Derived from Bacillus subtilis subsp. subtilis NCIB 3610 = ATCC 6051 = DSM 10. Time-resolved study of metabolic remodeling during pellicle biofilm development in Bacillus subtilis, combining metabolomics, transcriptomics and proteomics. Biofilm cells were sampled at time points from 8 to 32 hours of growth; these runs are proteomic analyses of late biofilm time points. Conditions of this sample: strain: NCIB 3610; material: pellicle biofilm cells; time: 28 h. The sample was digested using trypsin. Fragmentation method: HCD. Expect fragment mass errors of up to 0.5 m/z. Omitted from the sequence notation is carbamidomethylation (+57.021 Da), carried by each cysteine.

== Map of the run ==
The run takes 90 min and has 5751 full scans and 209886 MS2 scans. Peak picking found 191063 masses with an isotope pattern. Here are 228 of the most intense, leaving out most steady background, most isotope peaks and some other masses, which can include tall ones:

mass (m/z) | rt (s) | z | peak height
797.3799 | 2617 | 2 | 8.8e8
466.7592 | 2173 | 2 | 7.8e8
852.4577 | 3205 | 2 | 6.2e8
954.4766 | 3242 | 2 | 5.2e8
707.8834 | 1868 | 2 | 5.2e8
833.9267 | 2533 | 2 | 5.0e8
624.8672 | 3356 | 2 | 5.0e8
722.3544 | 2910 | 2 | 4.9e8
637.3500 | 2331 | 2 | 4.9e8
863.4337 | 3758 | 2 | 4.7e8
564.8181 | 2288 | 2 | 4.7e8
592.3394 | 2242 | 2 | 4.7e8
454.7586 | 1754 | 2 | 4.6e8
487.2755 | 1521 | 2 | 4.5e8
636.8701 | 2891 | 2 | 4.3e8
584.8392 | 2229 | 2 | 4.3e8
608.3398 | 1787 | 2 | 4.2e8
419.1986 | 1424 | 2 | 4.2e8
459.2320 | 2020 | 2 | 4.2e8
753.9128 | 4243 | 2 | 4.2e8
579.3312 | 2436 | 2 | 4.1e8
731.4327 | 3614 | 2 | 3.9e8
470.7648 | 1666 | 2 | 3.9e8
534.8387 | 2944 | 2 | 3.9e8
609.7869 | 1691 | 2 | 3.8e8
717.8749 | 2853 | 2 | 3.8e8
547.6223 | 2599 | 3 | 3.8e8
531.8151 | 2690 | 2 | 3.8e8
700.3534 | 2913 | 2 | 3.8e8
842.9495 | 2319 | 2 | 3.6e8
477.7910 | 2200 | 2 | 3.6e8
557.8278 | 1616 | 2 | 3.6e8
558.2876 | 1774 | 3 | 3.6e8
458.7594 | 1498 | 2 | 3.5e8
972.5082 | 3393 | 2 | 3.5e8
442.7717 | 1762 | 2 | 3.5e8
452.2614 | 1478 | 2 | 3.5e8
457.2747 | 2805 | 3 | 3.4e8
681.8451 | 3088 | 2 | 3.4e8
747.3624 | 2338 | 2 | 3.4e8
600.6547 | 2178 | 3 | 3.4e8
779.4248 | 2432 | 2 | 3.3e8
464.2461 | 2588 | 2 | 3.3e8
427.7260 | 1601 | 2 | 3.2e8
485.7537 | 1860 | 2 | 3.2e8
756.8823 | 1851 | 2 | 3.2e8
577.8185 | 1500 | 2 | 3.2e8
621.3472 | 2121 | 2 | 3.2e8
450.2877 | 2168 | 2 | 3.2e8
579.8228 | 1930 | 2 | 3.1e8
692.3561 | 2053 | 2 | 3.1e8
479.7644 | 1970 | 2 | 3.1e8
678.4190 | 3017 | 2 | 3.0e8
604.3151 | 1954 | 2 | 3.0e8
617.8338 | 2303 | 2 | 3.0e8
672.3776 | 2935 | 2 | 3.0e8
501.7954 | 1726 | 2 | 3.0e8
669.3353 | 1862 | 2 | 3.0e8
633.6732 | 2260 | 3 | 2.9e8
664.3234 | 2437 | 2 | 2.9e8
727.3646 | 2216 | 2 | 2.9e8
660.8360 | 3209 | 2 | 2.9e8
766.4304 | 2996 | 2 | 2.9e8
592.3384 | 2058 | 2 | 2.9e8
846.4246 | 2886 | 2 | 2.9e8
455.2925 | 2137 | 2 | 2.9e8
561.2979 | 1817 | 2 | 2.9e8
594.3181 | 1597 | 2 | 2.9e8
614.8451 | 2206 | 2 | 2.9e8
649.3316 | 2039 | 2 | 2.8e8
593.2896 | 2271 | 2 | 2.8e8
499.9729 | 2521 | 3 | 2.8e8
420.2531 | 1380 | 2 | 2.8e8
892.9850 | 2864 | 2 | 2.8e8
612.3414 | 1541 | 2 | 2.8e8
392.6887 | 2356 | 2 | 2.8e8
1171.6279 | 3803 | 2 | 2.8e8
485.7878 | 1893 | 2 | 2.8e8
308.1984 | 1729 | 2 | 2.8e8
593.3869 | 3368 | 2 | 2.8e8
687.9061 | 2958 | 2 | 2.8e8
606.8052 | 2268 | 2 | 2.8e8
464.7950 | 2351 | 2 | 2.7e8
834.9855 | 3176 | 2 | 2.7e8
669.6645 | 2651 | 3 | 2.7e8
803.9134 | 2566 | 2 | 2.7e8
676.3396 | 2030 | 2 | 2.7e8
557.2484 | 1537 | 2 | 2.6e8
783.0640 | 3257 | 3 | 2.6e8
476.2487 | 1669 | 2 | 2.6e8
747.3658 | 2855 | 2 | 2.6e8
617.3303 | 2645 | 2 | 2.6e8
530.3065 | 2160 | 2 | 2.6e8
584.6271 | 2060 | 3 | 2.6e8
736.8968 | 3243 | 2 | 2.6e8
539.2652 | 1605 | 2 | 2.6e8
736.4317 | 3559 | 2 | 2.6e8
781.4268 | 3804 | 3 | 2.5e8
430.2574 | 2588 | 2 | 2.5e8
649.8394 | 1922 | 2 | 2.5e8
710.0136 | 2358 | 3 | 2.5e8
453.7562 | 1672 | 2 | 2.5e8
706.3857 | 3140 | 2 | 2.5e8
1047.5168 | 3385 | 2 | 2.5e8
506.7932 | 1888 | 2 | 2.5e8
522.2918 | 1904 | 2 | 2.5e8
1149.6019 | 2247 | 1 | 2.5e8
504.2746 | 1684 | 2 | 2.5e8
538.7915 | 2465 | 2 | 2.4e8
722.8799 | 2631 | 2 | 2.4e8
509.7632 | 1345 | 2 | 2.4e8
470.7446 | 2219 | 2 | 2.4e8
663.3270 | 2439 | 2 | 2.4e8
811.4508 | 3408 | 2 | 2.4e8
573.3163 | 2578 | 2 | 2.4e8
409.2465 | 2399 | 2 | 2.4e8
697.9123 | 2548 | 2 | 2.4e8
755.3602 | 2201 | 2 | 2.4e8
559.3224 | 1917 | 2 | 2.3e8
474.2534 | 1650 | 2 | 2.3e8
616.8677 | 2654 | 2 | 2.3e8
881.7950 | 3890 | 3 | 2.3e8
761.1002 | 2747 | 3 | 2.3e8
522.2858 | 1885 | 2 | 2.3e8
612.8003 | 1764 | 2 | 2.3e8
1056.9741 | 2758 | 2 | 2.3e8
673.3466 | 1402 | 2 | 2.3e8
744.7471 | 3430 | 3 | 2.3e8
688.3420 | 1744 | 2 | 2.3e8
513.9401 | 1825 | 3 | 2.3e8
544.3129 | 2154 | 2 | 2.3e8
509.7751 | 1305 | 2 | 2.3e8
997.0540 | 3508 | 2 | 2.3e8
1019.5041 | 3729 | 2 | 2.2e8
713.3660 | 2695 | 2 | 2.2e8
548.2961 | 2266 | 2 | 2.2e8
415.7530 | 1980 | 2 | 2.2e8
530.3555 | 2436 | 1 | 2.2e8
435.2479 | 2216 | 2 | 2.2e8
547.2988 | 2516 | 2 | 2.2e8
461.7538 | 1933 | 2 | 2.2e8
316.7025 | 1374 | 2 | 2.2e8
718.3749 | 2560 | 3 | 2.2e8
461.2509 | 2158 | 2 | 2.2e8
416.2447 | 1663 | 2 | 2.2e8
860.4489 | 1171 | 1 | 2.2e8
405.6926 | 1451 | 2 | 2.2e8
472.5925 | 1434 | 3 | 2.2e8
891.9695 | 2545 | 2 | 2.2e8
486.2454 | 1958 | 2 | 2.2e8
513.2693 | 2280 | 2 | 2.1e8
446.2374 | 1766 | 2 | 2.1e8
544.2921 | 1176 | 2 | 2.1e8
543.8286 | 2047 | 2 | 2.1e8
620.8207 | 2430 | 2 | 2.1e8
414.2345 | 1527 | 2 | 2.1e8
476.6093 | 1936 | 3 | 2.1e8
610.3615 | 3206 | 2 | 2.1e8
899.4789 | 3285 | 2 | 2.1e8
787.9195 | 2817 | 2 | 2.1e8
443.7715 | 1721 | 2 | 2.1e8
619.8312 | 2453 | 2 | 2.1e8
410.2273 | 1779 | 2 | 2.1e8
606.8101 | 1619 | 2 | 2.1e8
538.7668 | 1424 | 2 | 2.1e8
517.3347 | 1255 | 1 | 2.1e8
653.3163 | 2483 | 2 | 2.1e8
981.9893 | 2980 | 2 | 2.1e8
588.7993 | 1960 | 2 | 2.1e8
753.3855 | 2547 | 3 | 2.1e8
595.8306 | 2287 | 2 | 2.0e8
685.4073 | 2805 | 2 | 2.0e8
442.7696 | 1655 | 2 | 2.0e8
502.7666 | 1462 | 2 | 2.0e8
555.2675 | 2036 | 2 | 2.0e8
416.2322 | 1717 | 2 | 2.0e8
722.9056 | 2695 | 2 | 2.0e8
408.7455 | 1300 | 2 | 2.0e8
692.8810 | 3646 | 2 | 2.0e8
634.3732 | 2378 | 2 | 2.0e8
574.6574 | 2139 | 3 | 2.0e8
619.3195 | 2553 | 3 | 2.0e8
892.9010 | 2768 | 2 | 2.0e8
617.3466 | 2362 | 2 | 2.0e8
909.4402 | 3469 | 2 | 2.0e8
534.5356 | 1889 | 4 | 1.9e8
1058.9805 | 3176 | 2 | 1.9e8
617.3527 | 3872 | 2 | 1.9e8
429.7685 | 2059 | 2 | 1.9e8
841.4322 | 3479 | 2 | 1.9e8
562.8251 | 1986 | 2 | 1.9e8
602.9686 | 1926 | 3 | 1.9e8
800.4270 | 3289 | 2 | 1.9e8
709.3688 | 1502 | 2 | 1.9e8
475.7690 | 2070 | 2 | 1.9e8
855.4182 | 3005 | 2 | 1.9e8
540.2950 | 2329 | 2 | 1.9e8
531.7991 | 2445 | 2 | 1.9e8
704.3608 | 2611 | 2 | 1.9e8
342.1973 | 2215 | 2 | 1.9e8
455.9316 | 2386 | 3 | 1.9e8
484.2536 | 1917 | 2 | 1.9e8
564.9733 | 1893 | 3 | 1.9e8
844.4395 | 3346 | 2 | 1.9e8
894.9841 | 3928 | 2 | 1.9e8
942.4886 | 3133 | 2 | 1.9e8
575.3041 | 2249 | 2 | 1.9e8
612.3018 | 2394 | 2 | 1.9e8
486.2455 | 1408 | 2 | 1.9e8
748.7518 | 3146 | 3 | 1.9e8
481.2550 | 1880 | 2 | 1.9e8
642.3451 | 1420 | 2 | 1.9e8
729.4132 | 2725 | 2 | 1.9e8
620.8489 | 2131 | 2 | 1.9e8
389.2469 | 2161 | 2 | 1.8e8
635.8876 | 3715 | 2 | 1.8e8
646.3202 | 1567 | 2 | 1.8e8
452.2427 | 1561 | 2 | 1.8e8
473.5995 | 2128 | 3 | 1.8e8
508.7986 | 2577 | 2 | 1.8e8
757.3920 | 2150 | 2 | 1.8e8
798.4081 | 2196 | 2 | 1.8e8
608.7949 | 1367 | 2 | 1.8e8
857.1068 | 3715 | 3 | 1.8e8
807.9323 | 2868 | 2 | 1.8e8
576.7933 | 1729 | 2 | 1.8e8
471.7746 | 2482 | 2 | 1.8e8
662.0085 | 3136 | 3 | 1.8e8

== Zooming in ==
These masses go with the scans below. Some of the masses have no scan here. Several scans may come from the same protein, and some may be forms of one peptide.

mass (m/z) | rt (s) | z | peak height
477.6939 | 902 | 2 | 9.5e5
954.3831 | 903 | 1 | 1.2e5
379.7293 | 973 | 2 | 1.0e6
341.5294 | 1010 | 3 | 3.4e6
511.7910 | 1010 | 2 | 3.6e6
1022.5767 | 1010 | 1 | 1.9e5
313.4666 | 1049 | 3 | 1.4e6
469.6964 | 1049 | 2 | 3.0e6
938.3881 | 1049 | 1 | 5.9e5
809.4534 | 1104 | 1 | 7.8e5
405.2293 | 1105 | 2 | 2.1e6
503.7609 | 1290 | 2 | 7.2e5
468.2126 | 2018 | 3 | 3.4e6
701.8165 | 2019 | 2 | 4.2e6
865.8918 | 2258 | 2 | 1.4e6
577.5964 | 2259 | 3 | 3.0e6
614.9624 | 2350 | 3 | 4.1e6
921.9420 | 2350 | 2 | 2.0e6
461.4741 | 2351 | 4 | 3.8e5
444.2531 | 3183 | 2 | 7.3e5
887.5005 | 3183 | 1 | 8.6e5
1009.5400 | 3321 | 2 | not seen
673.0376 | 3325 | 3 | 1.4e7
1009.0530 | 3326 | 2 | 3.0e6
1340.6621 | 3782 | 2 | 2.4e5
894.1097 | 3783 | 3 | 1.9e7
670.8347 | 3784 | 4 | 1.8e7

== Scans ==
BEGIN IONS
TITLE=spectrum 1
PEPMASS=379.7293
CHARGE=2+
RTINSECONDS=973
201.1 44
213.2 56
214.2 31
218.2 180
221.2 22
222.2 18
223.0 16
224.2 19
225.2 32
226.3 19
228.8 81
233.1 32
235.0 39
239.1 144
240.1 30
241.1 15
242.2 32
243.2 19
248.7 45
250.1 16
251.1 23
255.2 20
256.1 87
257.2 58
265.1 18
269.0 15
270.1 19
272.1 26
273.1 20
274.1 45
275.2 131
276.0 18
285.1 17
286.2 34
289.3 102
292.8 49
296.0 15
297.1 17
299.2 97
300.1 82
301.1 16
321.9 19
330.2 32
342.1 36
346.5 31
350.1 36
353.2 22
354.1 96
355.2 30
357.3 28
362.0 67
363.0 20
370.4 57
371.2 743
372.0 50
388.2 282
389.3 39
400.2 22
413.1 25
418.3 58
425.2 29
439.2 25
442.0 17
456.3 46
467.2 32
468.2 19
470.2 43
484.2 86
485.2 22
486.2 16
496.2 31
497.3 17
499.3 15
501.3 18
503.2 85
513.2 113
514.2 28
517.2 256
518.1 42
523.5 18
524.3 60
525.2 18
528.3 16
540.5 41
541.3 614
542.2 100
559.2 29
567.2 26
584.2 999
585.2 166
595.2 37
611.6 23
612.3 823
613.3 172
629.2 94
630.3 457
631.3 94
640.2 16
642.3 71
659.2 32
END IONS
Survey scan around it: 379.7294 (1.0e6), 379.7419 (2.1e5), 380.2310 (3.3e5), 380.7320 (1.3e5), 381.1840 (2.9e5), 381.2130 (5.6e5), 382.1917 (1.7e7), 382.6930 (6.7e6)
Match: VRDLGAK 0.99
Annotated peaks:
mz,ion
218.2,y2+
275.2,y3+
388.2,y4+
503.2,y5+
256.1,b2+
484.2,b4+
541.3,b5+
612.3,b6+
201.1,y2-NH3+
642.3,y6-NH3+
239.1,b2-NH3+
353.2,b3-H2O+
354.1,b3-NH3+
467.2,b4-NH3+
355.2,b3-NH3+ 13C
389.3,y4+ 13C
542.2,b5+ 13C
613.3,b6+ 13C

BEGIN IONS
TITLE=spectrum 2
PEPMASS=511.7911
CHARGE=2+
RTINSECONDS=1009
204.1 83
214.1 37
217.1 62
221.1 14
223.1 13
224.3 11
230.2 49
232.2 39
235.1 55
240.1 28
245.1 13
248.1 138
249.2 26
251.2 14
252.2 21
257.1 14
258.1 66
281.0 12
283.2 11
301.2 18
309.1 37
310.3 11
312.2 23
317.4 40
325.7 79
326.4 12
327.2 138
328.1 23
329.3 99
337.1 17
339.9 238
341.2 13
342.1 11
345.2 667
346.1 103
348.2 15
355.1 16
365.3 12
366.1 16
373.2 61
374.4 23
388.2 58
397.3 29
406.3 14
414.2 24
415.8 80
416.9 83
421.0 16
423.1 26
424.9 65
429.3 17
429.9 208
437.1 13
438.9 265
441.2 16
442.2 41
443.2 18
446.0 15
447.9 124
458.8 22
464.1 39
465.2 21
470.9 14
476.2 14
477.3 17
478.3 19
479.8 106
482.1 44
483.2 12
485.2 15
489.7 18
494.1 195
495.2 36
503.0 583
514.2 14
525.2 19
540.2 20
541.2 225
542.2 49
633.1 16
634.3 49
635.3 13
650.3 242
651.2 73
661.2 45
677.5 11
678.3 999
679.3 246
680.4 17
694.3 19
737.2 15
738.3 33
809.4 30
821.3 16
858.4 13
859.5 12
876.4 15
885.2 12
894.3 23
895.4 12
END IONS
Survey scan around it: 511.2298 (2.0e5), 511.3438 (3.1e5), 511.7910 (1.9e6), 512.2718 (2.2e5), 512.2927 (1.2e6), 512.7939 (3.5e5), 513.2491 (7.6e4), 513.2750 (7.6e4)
Match: GRDIVHPTK 0.99
Annotated peaks:
mz,ion
248.1,y2+
345.2,y3+
482.1,y4+
809.4,y7+
214.1,b2+
329.3,b3+
442.2,b4+
541.2,b5+
678.3,b6+
339.9,b6++
438.9,b8++
327.2,y3-H2O+
464.1,y4-H2O+
312.2,b3-NH3+
661.2,b6-NH3+
650.3,a6+
503.0,parent-H2O++
483.2,y4+ 13C
542.2,b5+ 13C
679.3,b6+ 13C

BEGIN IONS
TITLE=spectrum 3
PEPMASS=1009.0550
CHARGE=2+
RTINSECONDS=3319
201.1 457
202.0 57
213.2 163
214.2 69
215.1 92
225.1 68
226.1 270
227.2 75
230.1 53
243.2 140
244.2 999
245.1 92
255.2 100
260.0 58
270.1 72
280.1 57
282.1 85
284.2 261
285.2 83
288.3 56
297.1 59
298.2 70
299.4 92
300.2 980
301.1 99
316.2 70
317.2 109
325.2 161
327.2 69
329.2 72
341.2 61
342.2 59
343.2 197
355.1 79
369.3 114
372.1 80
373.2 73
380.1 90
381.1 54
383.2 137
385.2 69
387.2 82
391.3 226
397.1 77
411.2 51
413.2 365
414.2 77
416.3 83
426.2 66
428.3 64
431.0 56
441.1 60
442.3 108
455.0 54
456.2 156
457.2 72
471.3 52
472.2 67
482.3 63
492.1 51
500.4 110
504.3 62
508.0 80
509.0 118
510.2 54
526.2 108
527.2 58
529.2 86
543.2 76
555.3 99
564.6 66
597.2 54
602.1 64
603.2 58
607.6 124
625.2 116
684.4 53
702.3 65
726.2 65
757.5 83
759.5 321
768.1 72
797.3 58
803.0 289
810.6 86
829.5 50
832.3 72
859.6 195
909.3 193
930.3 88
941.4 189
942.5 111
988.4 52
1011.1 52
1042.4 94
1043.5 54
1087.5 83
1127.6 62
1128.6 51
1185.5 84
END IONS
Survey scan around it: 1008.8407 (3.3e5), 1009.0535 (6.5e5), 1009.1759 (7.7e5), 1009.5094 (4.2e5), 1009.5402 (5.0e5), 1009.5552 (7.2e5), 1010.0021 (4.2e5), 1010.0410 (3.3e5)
Match: SIVISPFGEVRPCALFPK 0.99
Annotated peaks:
mz,ion
244.2,y2+
391.3,y3+
504.3,y4+
832.3,y7+
988.4,y8+
1087.5,y9+
759.5,y13++
803.0,y14++
859.6,y15++
201.1,b2+
300.2,b3+
413.2,b4+
500.4,b5+
757.5,b14++
226.1,y2-H2O+
282.1,b3-H2O+
482.3,b5-H2O+
472.2,a5+
414.2,b4+ 13C

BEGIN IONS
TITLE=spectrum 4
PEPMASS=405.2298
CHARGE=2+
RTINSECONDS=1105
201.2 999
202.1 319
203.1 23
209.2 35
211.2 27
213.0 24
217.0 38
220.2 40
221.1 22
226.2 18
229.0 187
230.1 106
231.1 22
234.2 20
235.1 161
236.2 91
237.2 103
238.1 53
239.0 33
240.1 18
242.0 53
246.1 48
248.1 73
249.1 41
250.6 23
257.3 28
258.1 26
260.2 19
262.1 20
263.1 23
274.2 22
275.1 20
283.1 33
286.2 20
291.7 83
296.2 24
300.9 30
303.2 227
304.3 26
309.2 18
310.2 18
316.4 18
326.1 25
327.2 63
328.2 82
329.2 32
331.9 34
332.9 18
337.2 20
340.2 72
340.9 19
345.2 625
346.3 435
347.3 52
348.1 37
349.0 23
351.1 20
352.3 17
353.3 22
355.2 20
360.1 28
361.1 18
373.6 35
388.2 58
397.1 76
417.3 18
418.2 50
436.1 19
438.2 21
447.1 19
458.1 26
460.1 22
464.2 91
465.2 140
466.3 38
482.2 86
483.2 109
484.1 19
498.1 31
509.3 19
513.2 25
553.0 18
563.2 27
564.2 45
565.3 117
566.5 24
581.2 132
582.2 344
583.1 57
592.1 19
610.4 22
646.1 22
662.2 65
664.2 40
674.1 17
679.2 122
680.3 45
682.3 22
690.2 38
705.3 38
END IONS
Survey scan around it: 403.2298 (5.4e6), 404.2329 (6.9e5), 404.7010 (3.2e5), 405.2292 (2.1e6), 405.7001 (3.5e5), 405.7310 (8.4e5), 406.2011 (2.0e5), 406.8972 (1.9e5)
Compared with scan 2, this peptide measures about 213.12 Da lighter. Shared peaks include scan 2's y2+, y3+ and y4+. Moved by the same mass: that scan's b4+ to 229.0 (b2+ here), b5+ to 328.2 (b3+ here), b6+ to 465.2 (b4+ here).
Match: DIVHPTK 0.99
Annotated peaks:
mz,ion
248.1,y2+
345.2,y3+
482.2,y4+
581.2,y5+
229.0,b2+
328.2,b3+
465.2,b4+
464.2,y4-H2O+
201.2,a2+
466.3,b4+ 13C

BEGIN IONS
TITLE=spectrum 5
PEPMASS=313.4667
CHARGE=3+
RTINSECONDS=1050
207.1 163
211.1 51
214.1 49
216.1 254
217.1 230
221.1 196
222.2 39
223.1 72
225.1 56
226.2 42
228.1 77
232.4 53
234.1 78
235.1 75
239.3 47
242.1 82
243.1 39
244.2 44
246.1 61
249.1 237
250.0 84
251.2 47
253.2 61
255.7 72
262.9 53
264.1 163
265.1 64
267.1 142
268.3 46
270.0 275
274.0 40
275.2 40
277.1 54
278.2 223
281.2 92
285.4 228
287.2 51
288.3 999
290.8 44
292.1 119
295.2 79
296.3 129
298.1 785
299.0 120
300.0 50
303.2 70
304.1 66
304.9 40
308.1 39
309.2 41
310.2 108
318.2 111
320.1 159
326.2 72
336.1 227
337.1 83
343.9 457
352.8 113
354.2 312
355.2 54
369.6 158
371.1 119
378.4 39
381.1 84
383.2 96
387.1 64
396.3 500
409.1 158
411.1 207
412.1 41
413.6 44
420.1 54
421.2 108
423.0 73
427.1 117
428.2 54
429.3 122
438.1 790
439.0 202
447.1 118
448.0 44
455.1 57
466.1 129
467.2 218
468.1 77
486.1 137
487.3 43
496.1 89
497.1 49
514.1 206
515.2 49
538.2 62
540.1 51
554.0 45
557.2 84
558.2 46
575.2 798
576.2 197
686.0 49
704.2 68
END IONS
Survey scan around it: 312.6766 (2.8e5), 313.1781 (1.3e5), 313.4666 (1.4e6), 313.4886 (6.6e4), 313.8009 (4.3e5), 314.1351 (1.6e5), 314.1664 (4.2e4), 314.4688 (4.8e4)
Match: FSEHCMK 0.95
Annotated peaks:
mz,ion
278.2,y2+
438.1,y3+
575.2,y4+
288.3,y4++
704.2,y5+
352.8,y5++
396.3,y6++
207.1,a2+
336.1,a3+
439.0,y3+ 13C
576.2,y4+ 13C

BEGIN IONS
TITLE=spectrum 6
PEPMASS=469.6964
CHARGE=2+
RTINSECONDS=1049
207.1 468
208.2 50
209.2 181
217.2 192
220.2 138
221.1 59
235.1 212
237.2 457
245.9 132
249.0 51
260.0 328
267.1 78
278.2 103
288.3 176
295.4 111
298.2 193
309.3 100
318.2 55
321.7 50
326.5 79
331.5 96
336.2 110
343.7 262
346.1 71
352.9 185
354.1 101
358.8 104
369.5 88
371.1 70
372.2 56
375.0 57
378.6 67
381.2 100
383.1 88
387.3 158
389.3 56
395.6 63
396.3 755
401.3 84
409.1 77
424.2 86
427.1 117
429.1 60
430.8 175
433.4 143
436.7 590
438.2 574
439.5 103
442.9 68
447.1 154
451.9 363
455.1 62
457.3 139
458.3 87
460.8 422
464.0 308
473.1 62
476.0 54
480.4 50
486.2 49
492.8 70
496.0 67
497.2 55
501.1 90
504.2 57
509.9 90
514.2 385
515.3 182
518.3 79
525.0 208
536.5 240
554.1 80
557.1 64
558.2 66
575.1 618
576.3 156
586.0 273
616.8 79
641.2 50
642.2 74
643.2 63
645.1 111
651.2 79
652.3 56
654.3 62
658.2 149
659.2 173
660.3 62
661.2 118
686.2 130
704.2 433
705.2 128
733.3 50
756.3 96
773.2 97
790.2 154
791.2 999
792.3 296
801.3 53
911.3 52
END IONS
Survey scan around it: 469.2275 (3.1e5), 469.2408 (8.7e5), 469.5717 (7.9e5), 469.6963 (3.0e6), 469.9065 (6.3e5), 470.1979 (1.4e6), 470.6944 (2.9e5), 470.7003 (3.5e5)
The same neutral mass as scan 5, at another charge and at about the same time. Shared peaks include that scan's y2+, y3+, y4+, y4++, y5+, y5++ and y6++.
Match: FSEHCMK 0.99
Annotated peaks:
mz,ion
278.2,y2+
438.2,y3+
575.1,y4+
288.3,y4++
704.2,y5+
352.9,y5++
791.2,y6+
396.3,y6++
235.1,b2+
501.1,b4+
661.2,b5+
260.0,y2-H2O+
558.2,y4-NH3+
686.2,y5-H2O+
217.2,b2-H2O+
346.1,b3-H2O+
207.1,a2+
336.2,a3+
460.8,parent-H2O++
576.3,y4+ 13C
705.2,y5+ 13C

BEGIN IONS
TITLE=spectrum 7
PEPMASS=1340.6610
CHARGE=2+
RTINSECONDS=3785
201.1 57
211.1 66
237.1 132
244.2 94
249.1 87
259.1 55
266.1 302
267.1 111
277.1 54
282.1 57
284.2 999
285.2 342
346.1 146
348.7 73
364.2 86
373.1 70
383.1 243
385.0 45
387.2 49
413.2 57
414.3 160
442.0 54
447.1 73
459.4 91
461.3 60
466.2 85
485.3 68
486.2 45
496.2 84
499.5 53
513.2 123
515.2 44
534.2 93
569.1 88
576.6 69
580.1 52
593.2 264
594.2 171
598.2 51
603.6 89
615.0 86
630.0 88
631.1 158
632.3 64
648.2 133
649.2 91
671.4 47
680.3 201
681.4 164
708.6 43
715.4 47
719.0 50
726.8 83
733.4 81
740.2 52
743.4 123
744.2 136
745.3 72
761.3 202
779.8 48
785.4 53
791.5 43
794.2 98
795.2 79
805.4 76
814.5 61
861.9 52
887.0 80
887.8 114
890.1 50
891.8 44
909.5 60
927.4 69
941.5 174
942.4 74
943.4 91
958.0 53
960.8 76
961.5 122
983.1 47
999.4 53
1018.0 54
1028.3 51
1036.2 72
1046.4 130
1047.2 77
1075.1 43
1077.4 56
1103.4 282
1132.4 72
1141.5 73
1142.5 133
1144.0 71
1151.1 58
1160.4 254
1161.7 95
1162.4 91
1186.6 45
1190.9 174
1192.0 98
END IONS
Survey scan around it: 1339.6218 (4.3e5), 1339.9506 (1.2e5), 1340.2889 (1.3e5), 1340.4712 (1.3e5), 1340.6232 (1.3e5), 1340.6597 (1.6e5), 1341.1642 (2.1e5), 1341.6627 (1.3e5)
Match: EFSLGNIFHDSYESIFNSPLVHK 0.99
Annotated peaks:
mz,ion
284.2,y2+
383.1,y3+
496.2,y4+
593.2,y5+
680.3,y6+
794.2,y7+
941.5,y8+
1141.5,y10+
887.0,y15++
277.1,b2+
364.2,b3+
534.2,b5+
648.2,b6+
761.3,b7+
1160.4,b10+
266.1,y2-H2O+
259.1,b2-H2O+
346.1,b3-H2O+
631.1,b6-NH3+
743.4,b7-H2O+
744.2,b7-NH3+
1028.3,b9-NH3+
1142.5,b10-H2O+
249.1,a2+
733.4,a7+
1132.4,a10+
632.3,b6-NH3+ 13C
745.3,b7-NH3+ 13C
942.4,y8+ 13C

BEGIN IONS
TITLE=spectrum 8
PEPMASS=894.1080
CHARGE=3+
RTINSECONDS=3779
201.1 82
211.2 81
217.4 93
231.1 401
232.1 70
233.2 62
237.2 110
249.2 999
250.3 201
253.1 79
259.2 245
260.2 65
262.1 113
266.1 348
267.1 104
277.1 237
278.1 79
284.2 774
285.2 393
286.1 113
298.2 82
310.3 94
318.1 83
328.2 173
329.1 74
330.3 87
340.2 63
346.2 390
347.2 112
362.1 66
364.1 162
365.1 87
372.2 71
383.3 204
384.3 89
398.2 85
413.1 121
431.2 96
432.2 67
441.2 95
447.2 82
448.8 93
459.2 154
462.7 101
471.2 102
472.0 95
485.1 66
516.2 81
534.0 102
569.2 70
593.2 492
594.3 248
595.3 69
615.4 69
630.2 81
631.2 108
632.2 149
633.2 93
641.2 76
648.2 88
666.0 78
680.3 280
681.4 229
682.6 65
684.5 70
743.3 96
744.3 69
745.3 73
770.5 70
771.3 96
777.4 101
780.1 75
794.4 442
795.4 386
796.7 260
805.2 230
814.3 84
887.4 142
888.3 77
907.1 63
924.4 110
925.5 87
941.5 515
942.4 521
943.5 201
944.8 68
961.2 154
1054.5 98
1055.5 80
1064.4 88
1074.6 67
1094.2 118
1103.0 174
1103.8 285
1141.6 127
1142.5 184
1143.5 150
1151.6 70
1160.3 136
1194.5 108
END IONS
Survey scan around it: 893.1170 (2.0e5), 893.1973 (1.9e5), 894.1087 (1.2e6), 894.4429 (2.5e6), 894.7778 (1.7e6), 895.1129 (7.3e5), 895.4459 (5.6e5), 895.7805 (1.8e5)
Same neutral mass as scan 7, at another charge and at about the same time. The peaks in common include that scan's b10+, y2+, y3+, y5+, y6+, y7+, y8+ and y10+.
Match: EFSLGNIFHDSYESIFNSPLVHK 0.99
Annotated peaks:
mz,ion
284.2,y2+
383.3,y3+
593.2,y5+
680.3,y6+
794.4,y7+
941.5,y8+
1054.5,y9+
1141.6,y10+
1103.0,y19++
277.1,b2+
364.1,b3+
648.2,b6+
1160.3,b10+
770.5,b13++
266.1,y2-H2O+
777.4,y7-NH3+
924.4,y8-NH3+
346.2,b3-H2O+
459.2,b4-H2O+
516.2,b5-H2O+
630.2,b6-H2O+
631.2,b6-NH3+
743.3,b7-H2O+
1142.5,b10-H2O+
249.2,a2+
594.3,y5+ 13C
1055.5,y9+ 13C
1143.5,b10-H2O+ 13C

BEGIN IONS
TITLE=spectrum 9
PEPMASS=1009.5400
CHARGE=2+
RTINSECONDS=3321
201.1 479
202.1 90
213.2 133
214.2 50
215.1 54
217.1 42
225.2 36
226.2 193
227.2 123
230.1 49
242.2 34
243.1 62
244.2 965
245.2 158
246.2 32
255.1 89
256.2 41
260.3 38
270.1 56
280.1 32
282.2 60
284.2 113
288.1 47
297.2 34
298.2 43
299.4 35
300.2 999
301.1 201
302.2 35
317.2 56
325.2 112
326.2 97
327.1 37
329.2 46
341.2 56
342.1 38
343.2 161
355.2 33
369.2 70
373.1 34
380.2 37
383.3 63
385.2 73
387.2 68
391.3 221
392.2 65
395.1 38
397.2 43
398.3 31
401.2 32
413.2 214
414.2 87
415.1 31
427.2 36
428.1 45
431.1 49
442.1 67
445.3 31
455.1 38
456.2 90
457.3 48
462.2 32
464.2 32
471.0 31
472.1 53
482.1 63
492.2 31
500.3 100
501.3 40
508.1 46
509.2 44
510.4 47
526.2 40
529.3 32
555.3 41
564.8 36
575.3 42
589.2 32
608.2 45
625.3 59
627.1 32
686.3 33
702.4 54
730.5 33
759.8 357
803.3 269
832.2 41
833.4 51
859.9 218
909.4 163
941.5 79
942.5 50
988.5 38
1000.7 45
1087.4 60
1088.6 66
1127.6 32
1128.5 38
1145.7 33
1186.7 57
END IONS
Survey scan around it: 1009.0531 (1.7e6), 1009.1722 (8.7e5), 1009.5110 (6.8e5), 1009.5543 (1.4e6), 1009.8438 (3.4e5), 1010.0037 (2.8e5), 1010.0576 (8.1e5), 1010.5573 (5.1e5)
Match: unassigned

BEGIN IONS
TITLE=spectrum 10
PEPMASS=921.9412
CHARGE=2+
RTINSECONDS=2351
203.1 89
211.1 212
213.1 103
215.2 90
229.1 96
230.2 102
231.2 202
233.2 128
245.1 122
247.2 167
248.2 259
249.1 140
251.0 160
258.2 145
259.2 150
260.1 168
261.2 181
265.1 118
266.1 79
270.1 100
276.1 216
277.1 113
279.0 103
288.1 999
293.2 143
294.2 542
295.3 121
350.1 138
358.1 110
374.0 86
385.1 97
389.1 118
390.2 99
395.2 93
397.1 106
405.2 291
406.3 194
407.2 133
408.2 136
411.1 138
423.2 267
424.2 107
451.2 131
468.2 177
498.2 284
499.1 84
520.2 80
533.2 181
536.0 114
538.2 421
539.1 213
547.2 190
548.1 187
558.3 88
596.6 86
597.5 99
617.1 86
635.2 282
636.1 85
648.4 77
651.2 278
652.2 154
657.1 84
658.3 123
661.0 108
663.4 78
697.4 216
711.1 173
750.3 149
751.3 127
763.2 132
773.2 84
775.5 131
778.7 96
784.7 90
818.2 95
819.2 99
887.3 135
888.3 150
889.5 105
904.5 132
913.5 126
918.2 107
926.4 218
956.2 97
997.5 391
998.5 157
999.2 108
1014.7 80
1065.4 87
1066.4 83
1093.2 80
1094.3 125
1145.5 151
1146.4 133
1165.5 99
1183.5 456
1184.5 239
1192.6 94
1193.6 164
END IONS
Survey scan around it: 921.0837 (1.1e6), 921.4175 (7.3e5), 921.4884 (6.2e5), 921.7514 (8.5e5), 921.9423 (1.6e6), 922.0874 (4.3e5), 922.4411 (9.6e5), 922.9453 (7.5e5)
Match: KFMEYEQHVIDEFK 0.99
Annotated peaks:
mz,ion
294.2,y2+
423.2,y3+
538.2,y4+
651.2,y5+
750.3,y6+
887.3,y7+
276.1,b2+
407.2,b3+
1192.6,b9+
520.2,y4-H2O+
997.5,y8-H2O+
258.2,b2-H2O+
259.2,b2-NH3+
389.1,b3-H2O+
248.2,a2+
424.2,y3+ 13C
652.2,y5+ 13C

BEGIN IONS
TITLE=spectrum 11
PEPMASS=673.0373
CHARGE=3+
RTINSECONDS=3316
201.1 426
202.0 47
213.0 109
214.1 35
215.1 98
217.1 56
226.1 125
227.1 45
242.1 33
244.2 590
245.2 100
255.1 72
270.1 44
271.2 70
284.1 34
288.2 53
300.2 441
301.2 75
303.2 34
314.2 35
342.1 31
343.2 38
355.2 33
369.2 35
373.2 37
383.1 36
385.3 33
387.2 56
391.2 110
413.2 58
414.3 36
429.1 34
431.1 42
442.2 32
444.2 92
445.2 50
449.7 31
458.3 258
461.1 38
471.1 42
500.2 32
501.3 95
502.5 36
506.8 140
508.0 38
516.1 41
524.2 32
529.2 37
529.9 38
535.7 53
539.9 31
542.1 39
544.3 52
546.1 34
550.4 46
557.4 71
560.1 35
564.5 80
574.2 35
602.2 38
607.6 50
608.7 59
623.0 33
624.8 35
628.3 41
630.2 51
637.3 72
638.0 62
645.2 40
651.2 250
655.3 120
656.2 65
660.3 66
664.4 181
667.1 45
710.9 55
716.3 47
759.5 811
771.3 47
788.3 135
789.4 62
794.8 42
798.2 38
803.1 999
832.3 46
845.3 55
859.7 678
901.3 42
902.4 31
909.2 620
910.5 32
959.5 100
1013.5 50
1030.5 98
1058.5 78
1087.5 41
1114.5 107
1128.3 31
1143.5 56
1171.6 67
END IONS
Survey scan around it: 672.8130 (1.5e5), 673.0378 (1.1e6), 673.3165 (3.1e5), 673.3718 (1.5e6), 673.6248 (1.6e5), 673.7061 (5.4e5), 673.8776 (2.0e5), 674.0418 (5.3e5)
Same neutral mass as scan 3, in a different charge state and at about the same time. Shared peaks include that scan's b4+, b5+, y2+, y3+, y9+, y13++, y14++ and y15++.
Match: SIVISPFGEVRPCALFPK 0.99
Annotated peaks:
mz,ion
244.2,y2+
391.2,y3+
1087.5,y9+
759.5,y13++
803.1,y14++
859.7,y15++
909.2,y16++
201.1,b2+
300.2,b3+
413.2,b4+
500.2,b5+
226.1,y2-H2O+

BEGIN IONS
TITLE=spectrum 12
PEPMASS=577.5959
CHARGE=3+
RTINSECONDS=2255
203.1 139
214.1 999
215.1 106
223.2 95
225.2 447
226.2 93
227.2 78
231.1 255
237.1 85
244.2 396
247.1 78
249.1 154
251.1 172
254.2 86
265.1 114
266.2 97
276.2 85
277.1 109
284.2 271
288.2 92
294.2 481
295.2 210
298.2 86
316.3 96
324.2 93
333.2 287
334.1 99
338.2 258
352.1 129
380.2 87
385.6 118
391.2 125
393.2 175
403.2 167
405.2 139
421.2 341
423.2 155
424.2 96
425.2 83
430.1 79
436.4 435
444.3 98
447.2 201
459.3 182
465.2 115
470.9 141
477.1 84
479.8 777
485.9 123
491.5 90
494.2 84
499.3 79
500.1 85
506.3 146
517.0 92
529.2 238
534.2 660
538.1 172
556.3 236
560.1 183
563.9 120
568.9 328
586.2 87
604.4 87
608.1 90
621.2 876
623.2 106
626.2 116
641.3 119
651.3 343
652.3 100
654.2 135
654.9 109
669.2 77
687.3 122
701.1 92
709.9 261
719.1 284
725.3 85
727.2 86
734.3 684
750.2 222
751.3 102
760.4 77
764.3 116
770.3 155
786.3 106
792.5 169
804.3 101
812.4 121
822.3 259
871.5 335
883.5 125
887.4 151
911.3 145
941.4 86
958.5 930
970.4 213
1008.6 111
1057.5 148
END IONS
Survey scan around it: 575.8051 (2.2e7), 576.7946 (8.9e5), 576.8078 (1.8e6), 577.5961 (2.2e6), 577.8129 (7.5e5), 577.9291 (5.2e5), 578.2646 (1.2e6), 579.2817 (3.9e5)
Against scan 10, the neutral mass is about 112.10 Da lighter. Shared peaks include that scan's y2+, y3+, y4+, y5+, y6+ and y7+.
Match: FM[+15.9949]EYEQHVIDEFK 0.99
Annotated peaks:
mz,ion
294.2,y2+
423.2,y3+
538.1,y4+
651.3,y5+
750.2,y6+
887.4,y7+
444.3,y7++
479.8,y11+++
792.5,y12++
491.5,b7++
499.3,y8-H2O++
277.1,y2-NH3+ or b2-H2O+
719.1,y11++ or b11++
652.3,y5+ 13C
751.3,y6+ 13C

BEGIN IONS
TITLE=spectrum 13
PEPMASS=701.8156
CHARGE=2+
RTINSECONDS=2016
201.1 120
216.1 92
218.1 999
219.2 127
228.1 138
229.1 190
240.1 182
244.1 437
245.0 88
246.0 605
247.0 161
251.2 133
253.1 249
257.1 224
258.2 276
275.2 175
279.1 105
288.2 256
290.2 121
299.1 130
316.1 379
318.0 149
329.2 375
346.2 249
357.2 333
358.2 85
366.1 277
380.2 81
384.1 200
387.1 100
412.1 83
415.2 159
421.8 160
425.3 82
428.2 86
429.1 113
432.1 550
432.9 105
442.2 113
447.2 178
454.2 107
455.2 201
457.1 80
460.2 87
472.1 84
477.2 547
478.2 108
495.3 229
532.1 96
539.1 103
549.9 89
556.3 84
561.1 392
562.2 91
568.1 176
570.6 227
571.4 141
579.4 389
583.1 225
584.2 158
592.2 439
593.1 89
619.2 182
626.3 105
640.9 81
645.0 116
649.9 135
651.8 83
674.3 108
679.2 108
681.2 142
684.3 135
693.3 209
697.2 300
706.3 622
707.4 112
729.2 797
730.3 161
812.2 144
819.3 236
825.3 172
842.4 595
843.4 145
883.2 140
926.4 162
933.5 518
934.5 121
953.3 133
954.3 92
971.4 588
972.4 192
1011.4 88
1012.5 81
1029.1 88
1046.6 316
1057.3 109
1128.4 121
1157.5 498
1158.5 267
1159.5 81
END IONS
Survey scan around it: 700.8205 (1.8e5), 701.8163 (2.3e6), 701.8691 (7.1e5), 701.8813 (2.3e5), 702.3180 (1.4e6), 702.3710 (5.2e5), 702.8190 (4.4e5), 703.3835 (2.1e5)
Match: NMWEIHDMAQK 0.99
Annotated peaks:
mz,ion
275.2,y2+
346.2,y3+
477.2,y4+
592.2,y5+
729.2,y6+
842.4,y7+
421.8,y7++
971.4,y8+
1157.5,y9+
579.4,y9++
246.0,b2+
432.1,b3+
561.1,b4+
674.3,b5+
926.4,b7+
1057.3,b8+
1128.4,b9+
257.1,y2-H2O+
329.2,y3-NH3+
460.2,y4-NH3+
825.3,y7-NH3+
415.2,b3-NH3+
218.1,a2+
432.9,b3+ 13C
478.2,y4+ 13C
562.2,b4+ 13C
593.1,y5+ 13C
730.3,y6+ 13C
843.4,y7+ 13C
972.4,y8+ 13C
1158.5,y9+ 13C

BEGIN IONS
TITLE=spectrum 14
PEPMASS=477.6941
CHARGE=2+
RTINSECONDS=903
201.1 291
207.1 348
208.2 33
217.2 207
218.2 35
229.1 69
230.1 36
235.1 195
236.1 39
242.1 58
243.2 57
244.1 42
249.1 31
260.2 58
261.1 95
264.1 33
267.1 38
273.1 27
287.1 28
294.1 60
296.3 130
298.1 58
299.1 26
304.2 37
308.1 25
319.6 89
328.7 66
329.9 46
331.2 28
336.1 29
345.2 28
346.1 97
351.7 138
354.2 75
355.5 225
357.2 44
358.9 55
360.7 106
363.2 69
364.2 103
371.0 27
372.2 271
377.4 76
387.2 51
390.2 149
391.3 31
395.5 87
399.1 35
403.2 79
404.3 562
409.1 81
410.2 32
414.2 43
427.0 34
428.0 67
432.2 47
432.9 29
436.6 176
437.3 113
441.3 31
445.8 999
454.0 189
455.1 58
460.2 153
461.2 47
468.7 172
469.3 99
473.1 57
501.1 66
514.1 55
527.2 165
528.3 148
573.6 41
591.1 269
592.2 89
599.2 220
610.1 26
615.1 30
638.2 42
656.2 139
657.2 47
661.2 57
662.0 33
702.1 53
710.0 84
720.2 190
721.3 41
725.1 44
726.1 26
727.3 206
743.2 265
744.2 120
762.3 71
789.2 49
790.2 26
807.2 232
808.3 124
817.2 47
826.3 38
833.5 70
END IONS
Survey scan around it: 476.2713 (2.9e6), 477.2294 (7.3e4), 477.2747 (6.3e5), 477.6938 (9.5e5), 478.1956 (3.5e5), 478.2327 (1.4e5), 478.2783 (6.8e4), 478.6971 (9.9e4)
Compared with scan 5, the neutral mass is about 16.00 Da heavier. Shifted by that mass, divided by the ion's charge: scan 5's y2+ to 294.1, y3+ to 454.0, y4+ to 591.1, y4++ to 296.3, y5+ to 720.2.
Match: FSEHCM[+15.9949]K 0.99
Annotated peaks:
mz,ion
294.1,y2+
454.0,y3+
591.1,y4+
296.3,y4++
720.2,y5+
360.7,y5++
807.2,y6+
404.3,y6++
235.1,b2+
501.1,b4+
661.2,b5+
789.2,y6-H2O+
346.1,b3-H2O+
207.1,a2+
336.1,a3+
468.7,parent-H2O++
455.1,y3+ 13C
592.2,y4+ 13C
721.3,y5+ 13C
808.3,y6+ 13C

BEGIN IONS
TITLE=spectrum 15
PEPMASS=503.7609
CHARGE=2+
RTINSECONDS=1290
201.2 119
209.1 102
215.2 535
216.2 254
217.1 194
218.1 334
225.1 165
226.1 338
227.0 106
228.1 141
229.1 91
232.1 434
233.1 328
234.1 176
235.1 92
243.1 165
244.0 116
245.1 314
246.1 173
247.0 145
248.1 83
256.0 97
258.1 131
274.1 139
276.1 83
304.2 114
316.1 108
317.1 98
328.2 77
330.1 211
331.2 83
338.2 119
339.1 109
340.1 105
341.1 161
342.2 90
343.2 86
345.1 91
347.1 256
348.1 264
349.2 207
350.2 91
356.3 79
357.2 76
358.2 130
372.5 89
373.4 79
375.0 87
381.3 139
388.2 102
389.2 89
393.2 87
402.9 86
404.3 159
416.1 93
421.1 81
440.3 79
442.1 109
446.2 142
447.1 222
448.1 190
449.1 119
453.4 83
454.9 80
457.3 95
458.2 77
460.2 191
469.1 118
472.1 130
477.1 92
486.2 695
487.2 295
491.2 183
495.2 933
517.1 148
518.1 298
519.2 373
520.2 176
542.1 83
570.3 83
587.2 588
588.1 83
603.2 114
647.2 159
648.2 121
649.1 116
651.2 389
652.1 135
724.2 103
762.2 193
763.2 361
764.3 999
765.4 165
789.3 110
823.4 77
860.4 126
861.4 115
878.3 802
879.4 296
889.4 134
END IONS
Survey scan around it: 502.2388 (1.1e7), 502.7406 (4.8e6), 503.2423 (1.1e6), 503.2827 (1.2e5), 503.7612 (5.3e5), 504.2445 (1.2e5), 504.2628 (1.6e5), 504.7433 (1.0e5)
Match: KNICSWAK 0.99
Annotated peaks:
mz,ion
218.1,y2+
404.3,y3+
491.2,y4+
651.2,y5+
764.3,y6+
878.3,y7+
243.1,b2+
356.3,b3+
603.2,b5+
789.3,b6+
860.4,b7+
225.1,b2-H2O+
226.1,b2-NH3+
338.2,b3-H2O+
215.2,a2+
328.2,a3+
652.1,y5+ 13C
765.4,y6+ 13C
879.4,y7+ 13C

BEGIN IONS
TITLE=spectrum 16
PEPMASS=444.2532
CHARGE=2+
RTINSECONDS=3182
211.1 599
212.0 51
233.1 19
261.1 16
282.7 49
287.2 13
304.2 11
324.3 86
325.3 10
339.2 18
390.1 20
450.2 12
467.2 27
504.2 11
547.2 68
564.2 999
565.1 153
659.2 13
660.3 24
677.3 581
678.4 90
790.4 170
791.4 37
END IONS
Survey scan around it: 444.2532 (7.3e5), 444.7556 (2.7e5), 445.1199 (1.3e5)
Match: PIIPYER 0.99
Annotated peaks:
mz,ion
467.2,y3+
564.2,y4+
282.7,y4++
677.3,y5+
790.4,y6+
211.1,b2+
324.3,b3+
547.2,y4-NH3+
660.3,y5-NH3+
565.1,y4+ 13C
678.4,y5+ 13C
791.4,y6+ 13C

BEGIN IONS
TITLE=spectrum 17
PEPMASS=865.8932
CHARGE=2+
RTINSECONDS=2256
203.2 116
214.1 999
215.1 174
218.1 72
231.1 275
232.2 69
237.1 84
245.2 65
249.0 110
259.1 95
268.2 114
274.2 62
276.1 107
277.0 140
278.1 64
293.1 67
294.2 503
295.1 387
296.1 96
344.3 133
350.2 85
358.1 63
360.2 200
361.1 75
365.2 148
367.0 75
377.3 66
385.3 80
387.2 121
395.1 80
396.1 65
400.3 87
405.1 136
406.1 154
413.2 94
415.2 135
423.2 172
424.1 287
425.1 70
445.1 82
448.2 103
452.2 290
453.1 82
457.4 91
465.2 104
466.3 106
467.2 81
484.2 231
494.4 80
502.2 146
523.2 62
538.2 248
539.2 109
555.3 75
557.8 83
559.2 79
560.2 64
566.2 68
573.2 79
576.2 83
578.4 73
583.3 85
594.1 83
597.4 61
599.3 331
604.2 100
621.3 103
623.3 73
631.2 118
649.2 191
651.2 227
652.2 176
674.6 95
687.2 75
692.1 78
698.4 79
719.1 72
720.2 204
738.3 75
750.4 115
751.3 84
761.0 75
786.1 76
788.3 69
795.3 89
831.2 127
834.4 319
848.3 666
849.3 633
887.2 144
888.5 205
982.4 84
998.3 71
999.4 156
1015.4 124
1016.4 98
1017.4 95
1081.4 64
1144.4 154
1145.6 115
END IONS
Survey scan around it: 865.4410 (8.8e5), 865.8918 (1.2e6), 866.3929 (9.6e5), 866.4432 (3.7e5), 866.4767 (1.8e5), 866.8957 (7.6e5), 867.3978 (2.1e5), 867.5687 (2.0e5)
The same neutral mass as scan 12, in a different charge state and at about the same time. Recurring here: that scan's y2+, y3+, y4+, y5+ and y6+.
Match: FM[+15.9949]EYEQHVIDEFK 0.99
Annotated peaks:
mz,ion
294.2,y2+
423.2,y3+
538.2,y4+
651.2,y5+
750.4,y6+
1015.4,y8+
1144.4,y9+
424.1,b3+
277.0,b2-H2O+
559.2,a4+
406.1,b3-H2O+ or y3-NH3+
425.1,b3+ 13C
539.2,y4+ 13C
1016.4,y8+ 13C
1145.6,y9+ 13C

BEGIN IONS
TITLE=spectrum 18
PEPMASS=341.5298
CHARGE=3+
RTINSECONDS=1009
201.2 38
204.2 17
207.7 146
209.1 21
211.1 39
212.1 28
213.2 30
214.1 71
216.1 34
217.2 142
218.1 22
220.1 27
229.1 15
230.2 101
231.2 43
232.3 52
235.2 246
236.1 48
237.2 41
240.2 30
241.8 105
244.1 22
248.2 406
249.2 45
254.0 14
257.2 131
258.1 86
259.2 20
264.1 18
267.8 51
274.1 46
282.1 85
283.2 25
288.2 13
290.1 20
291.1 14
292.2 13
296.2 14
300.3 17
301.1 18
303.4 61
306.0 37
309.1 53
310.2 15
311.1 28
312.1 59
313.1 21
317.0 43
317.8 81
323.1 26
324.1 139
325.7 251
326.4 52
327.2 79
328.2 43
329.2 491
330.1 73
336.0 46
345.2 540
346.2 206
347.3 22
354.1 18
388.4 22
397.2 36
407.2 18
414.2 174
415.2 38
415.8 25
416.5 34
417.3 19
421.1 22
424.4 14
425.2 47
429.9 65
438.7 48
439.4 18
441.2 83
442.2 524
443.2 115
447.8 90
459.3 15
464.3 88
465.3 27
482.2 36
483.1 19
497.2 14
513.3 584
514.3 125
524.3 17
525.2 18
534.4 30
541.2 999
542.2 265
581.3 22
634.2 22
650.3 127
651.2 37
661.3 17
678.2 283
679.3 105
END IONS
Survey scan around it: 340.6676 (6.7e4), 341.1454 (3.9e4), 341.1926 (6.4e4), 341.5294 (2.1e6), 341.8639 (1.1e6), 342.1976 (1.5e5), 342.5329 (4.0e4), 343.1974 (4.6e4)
The same neutral mass as scan 2, in a different charge state and at about the same time. The peaks in common include that scan's b2+, b3+, b4+, b5+, b6+, y2+, y3+ and y4+.
Match: GRDIVHPTK 0.99
Annotated peaks:
mz,ion
248.2,y2+
345.2,y3+
482.2,y4+
241.8,y4++
581.3,y5+
214.1,b2+
329.2,b3+
442.2,b4+
541.2,b5+
678.2,b6+
327.2,y3-H2O+
282.1,y5-H2O++
443.2,b4+ 13C
542.2,b5+ 13C
679.3,b6+ 13C

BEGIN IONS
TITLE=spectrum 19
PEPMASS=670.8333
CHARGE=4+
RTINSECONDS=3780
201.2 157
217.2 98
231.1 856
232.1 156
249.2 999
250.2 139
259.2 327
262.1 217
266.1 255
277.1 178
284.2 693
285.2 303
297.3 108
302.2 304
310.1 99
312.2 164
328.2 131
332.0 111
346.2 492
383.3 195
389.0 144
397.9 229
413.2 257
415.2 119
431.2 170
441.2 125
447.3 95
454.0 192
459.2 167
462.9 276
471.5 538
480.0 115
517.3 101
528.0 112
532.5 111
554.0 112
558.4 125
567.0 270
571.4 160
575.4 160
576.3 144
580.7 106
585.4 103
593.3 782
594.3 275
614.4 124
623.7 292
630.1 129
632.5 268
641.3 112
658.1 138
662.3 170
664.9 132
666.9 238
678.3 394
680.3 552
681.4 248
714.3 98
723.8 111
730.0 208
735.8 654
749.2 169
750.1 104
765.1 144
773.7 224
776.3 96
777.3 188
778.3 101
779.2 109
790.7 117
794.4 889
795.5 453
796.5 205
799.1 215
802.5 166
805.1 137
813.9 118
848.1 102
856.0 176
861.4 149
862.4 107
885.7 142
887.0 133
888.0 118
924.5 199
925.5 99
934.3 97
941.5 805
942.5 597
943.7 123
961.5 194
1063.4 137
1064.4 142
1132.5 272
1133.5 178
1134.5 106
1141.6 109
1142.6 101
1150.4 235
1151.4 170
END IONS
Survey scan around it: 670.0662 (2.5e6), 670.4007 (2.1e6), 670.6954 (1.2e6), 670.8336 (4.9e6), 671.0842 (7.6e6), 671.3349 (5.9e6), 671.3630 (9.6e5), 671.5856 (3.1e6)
Same neutral mass as scan 8, in a different charge state and at about the same time. The peaks in common include that scan's b2+, y2+, y3+, y5+, y6+, y7+, y8+ and y10+.
Match: EFSLGNIFHDSYESIFNSPLVHK 0.95
Annotated peaks:
mz,ion
284.2,y2+
383.3,y3+
593.3,y5+
680.3,y6+
794.4,y7+
941.5,y8+
1141.6,y10+
887.0,y15++
678.3,y17+++
277.1,b2+
813.9,b14++
266.1,y2-H2O+
575.4,y5-H2O+
662.3,y6-H2O+
777.3,y7-NH3+
924.5,y8-NH3+
459.2,b4-H2O+
594.3,y5+ 13C
681.4,y6+ 13C
778.3,y7-NH3+ 13C
795.5,y7+ 13C
925.5,y8-NH3+ 13C
942.5,y8+ 13C

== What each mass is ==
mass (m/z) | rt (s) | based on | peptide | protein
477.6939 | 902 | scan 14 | FSEHCM[+15.9949]K | albA
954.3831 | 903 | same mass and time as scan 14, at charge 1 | FSEHCM[+15.9949]K | albA
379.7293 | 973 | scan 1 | VRDLGAK | albA
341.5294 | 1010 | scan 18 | GRDIVHPTK | albA
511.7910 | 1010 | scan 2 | GRDIVHPTK | albA
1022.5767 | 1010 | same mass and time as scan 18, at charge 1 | GRDIVHPTK | albA
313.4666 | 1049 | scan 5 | FSEHCMK | albA
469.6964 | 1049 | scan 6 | FSEHCMK | albA
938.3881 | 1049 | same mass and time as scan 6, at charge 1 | FSEHCMK | albA
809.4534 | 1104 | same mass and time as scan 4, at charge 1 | DIVHPTK | albA
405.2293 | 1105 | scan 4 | DIVHPTK | albA
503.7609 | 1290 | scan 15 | KNICSWAK | albA
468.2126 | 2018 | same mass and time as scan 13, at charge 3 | NMWEIHDMAQK | albA
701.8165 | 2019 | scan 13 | NMWEIHDMAQK | albA
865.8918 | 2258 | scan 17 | FM[+15.9949]EYEQHVIDEFK | albA
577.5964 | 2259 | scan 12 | FM[+15.9949]EYEQHVIDEFK | albA
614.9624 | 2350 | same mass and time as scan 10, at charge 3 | KFMEYEQHVIDEFK | albA
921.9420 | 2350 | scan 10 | KFMEYEQHVIDEFK | albA
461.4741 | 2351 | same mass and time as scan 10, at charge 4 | KFMEYEQHVIDEFK | albA
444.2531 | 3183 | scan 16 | PIIPYER | albA
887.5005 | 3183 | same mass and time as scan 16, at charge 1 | PIIPYER | albA
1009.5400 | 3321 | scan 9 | unknown | -
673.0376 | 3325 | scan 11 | SIVISPFGEVRPCALFPK | albA
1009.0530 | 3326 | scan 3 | SIVISPFGEVRPCALFPK | albA
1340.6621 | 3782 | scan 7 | EFSLGNIFHDSYESIFNSPLVHK | albA
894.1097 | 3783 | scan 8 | EFSLGNIFHDSYESIFNSPLVHK | albA
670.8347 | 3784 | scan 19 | EFSLGNIFHDSYESIFNSPLVHK | albA

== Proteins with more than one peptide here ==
- Scans 1, 2, 3, 4, 5, 6, 7, 8, 10, 11, 12, 13, 14, 15, 16, 17, 18 and 19: 11 peptides of Antilisterial bacteriocin subtilosin biosynthesis protein AlbA (albA, P71011). These scans cover residues 270-287, 300-308, 315-328, 332-338, 350-390, 399-405 and 430-437 of its 448 residues.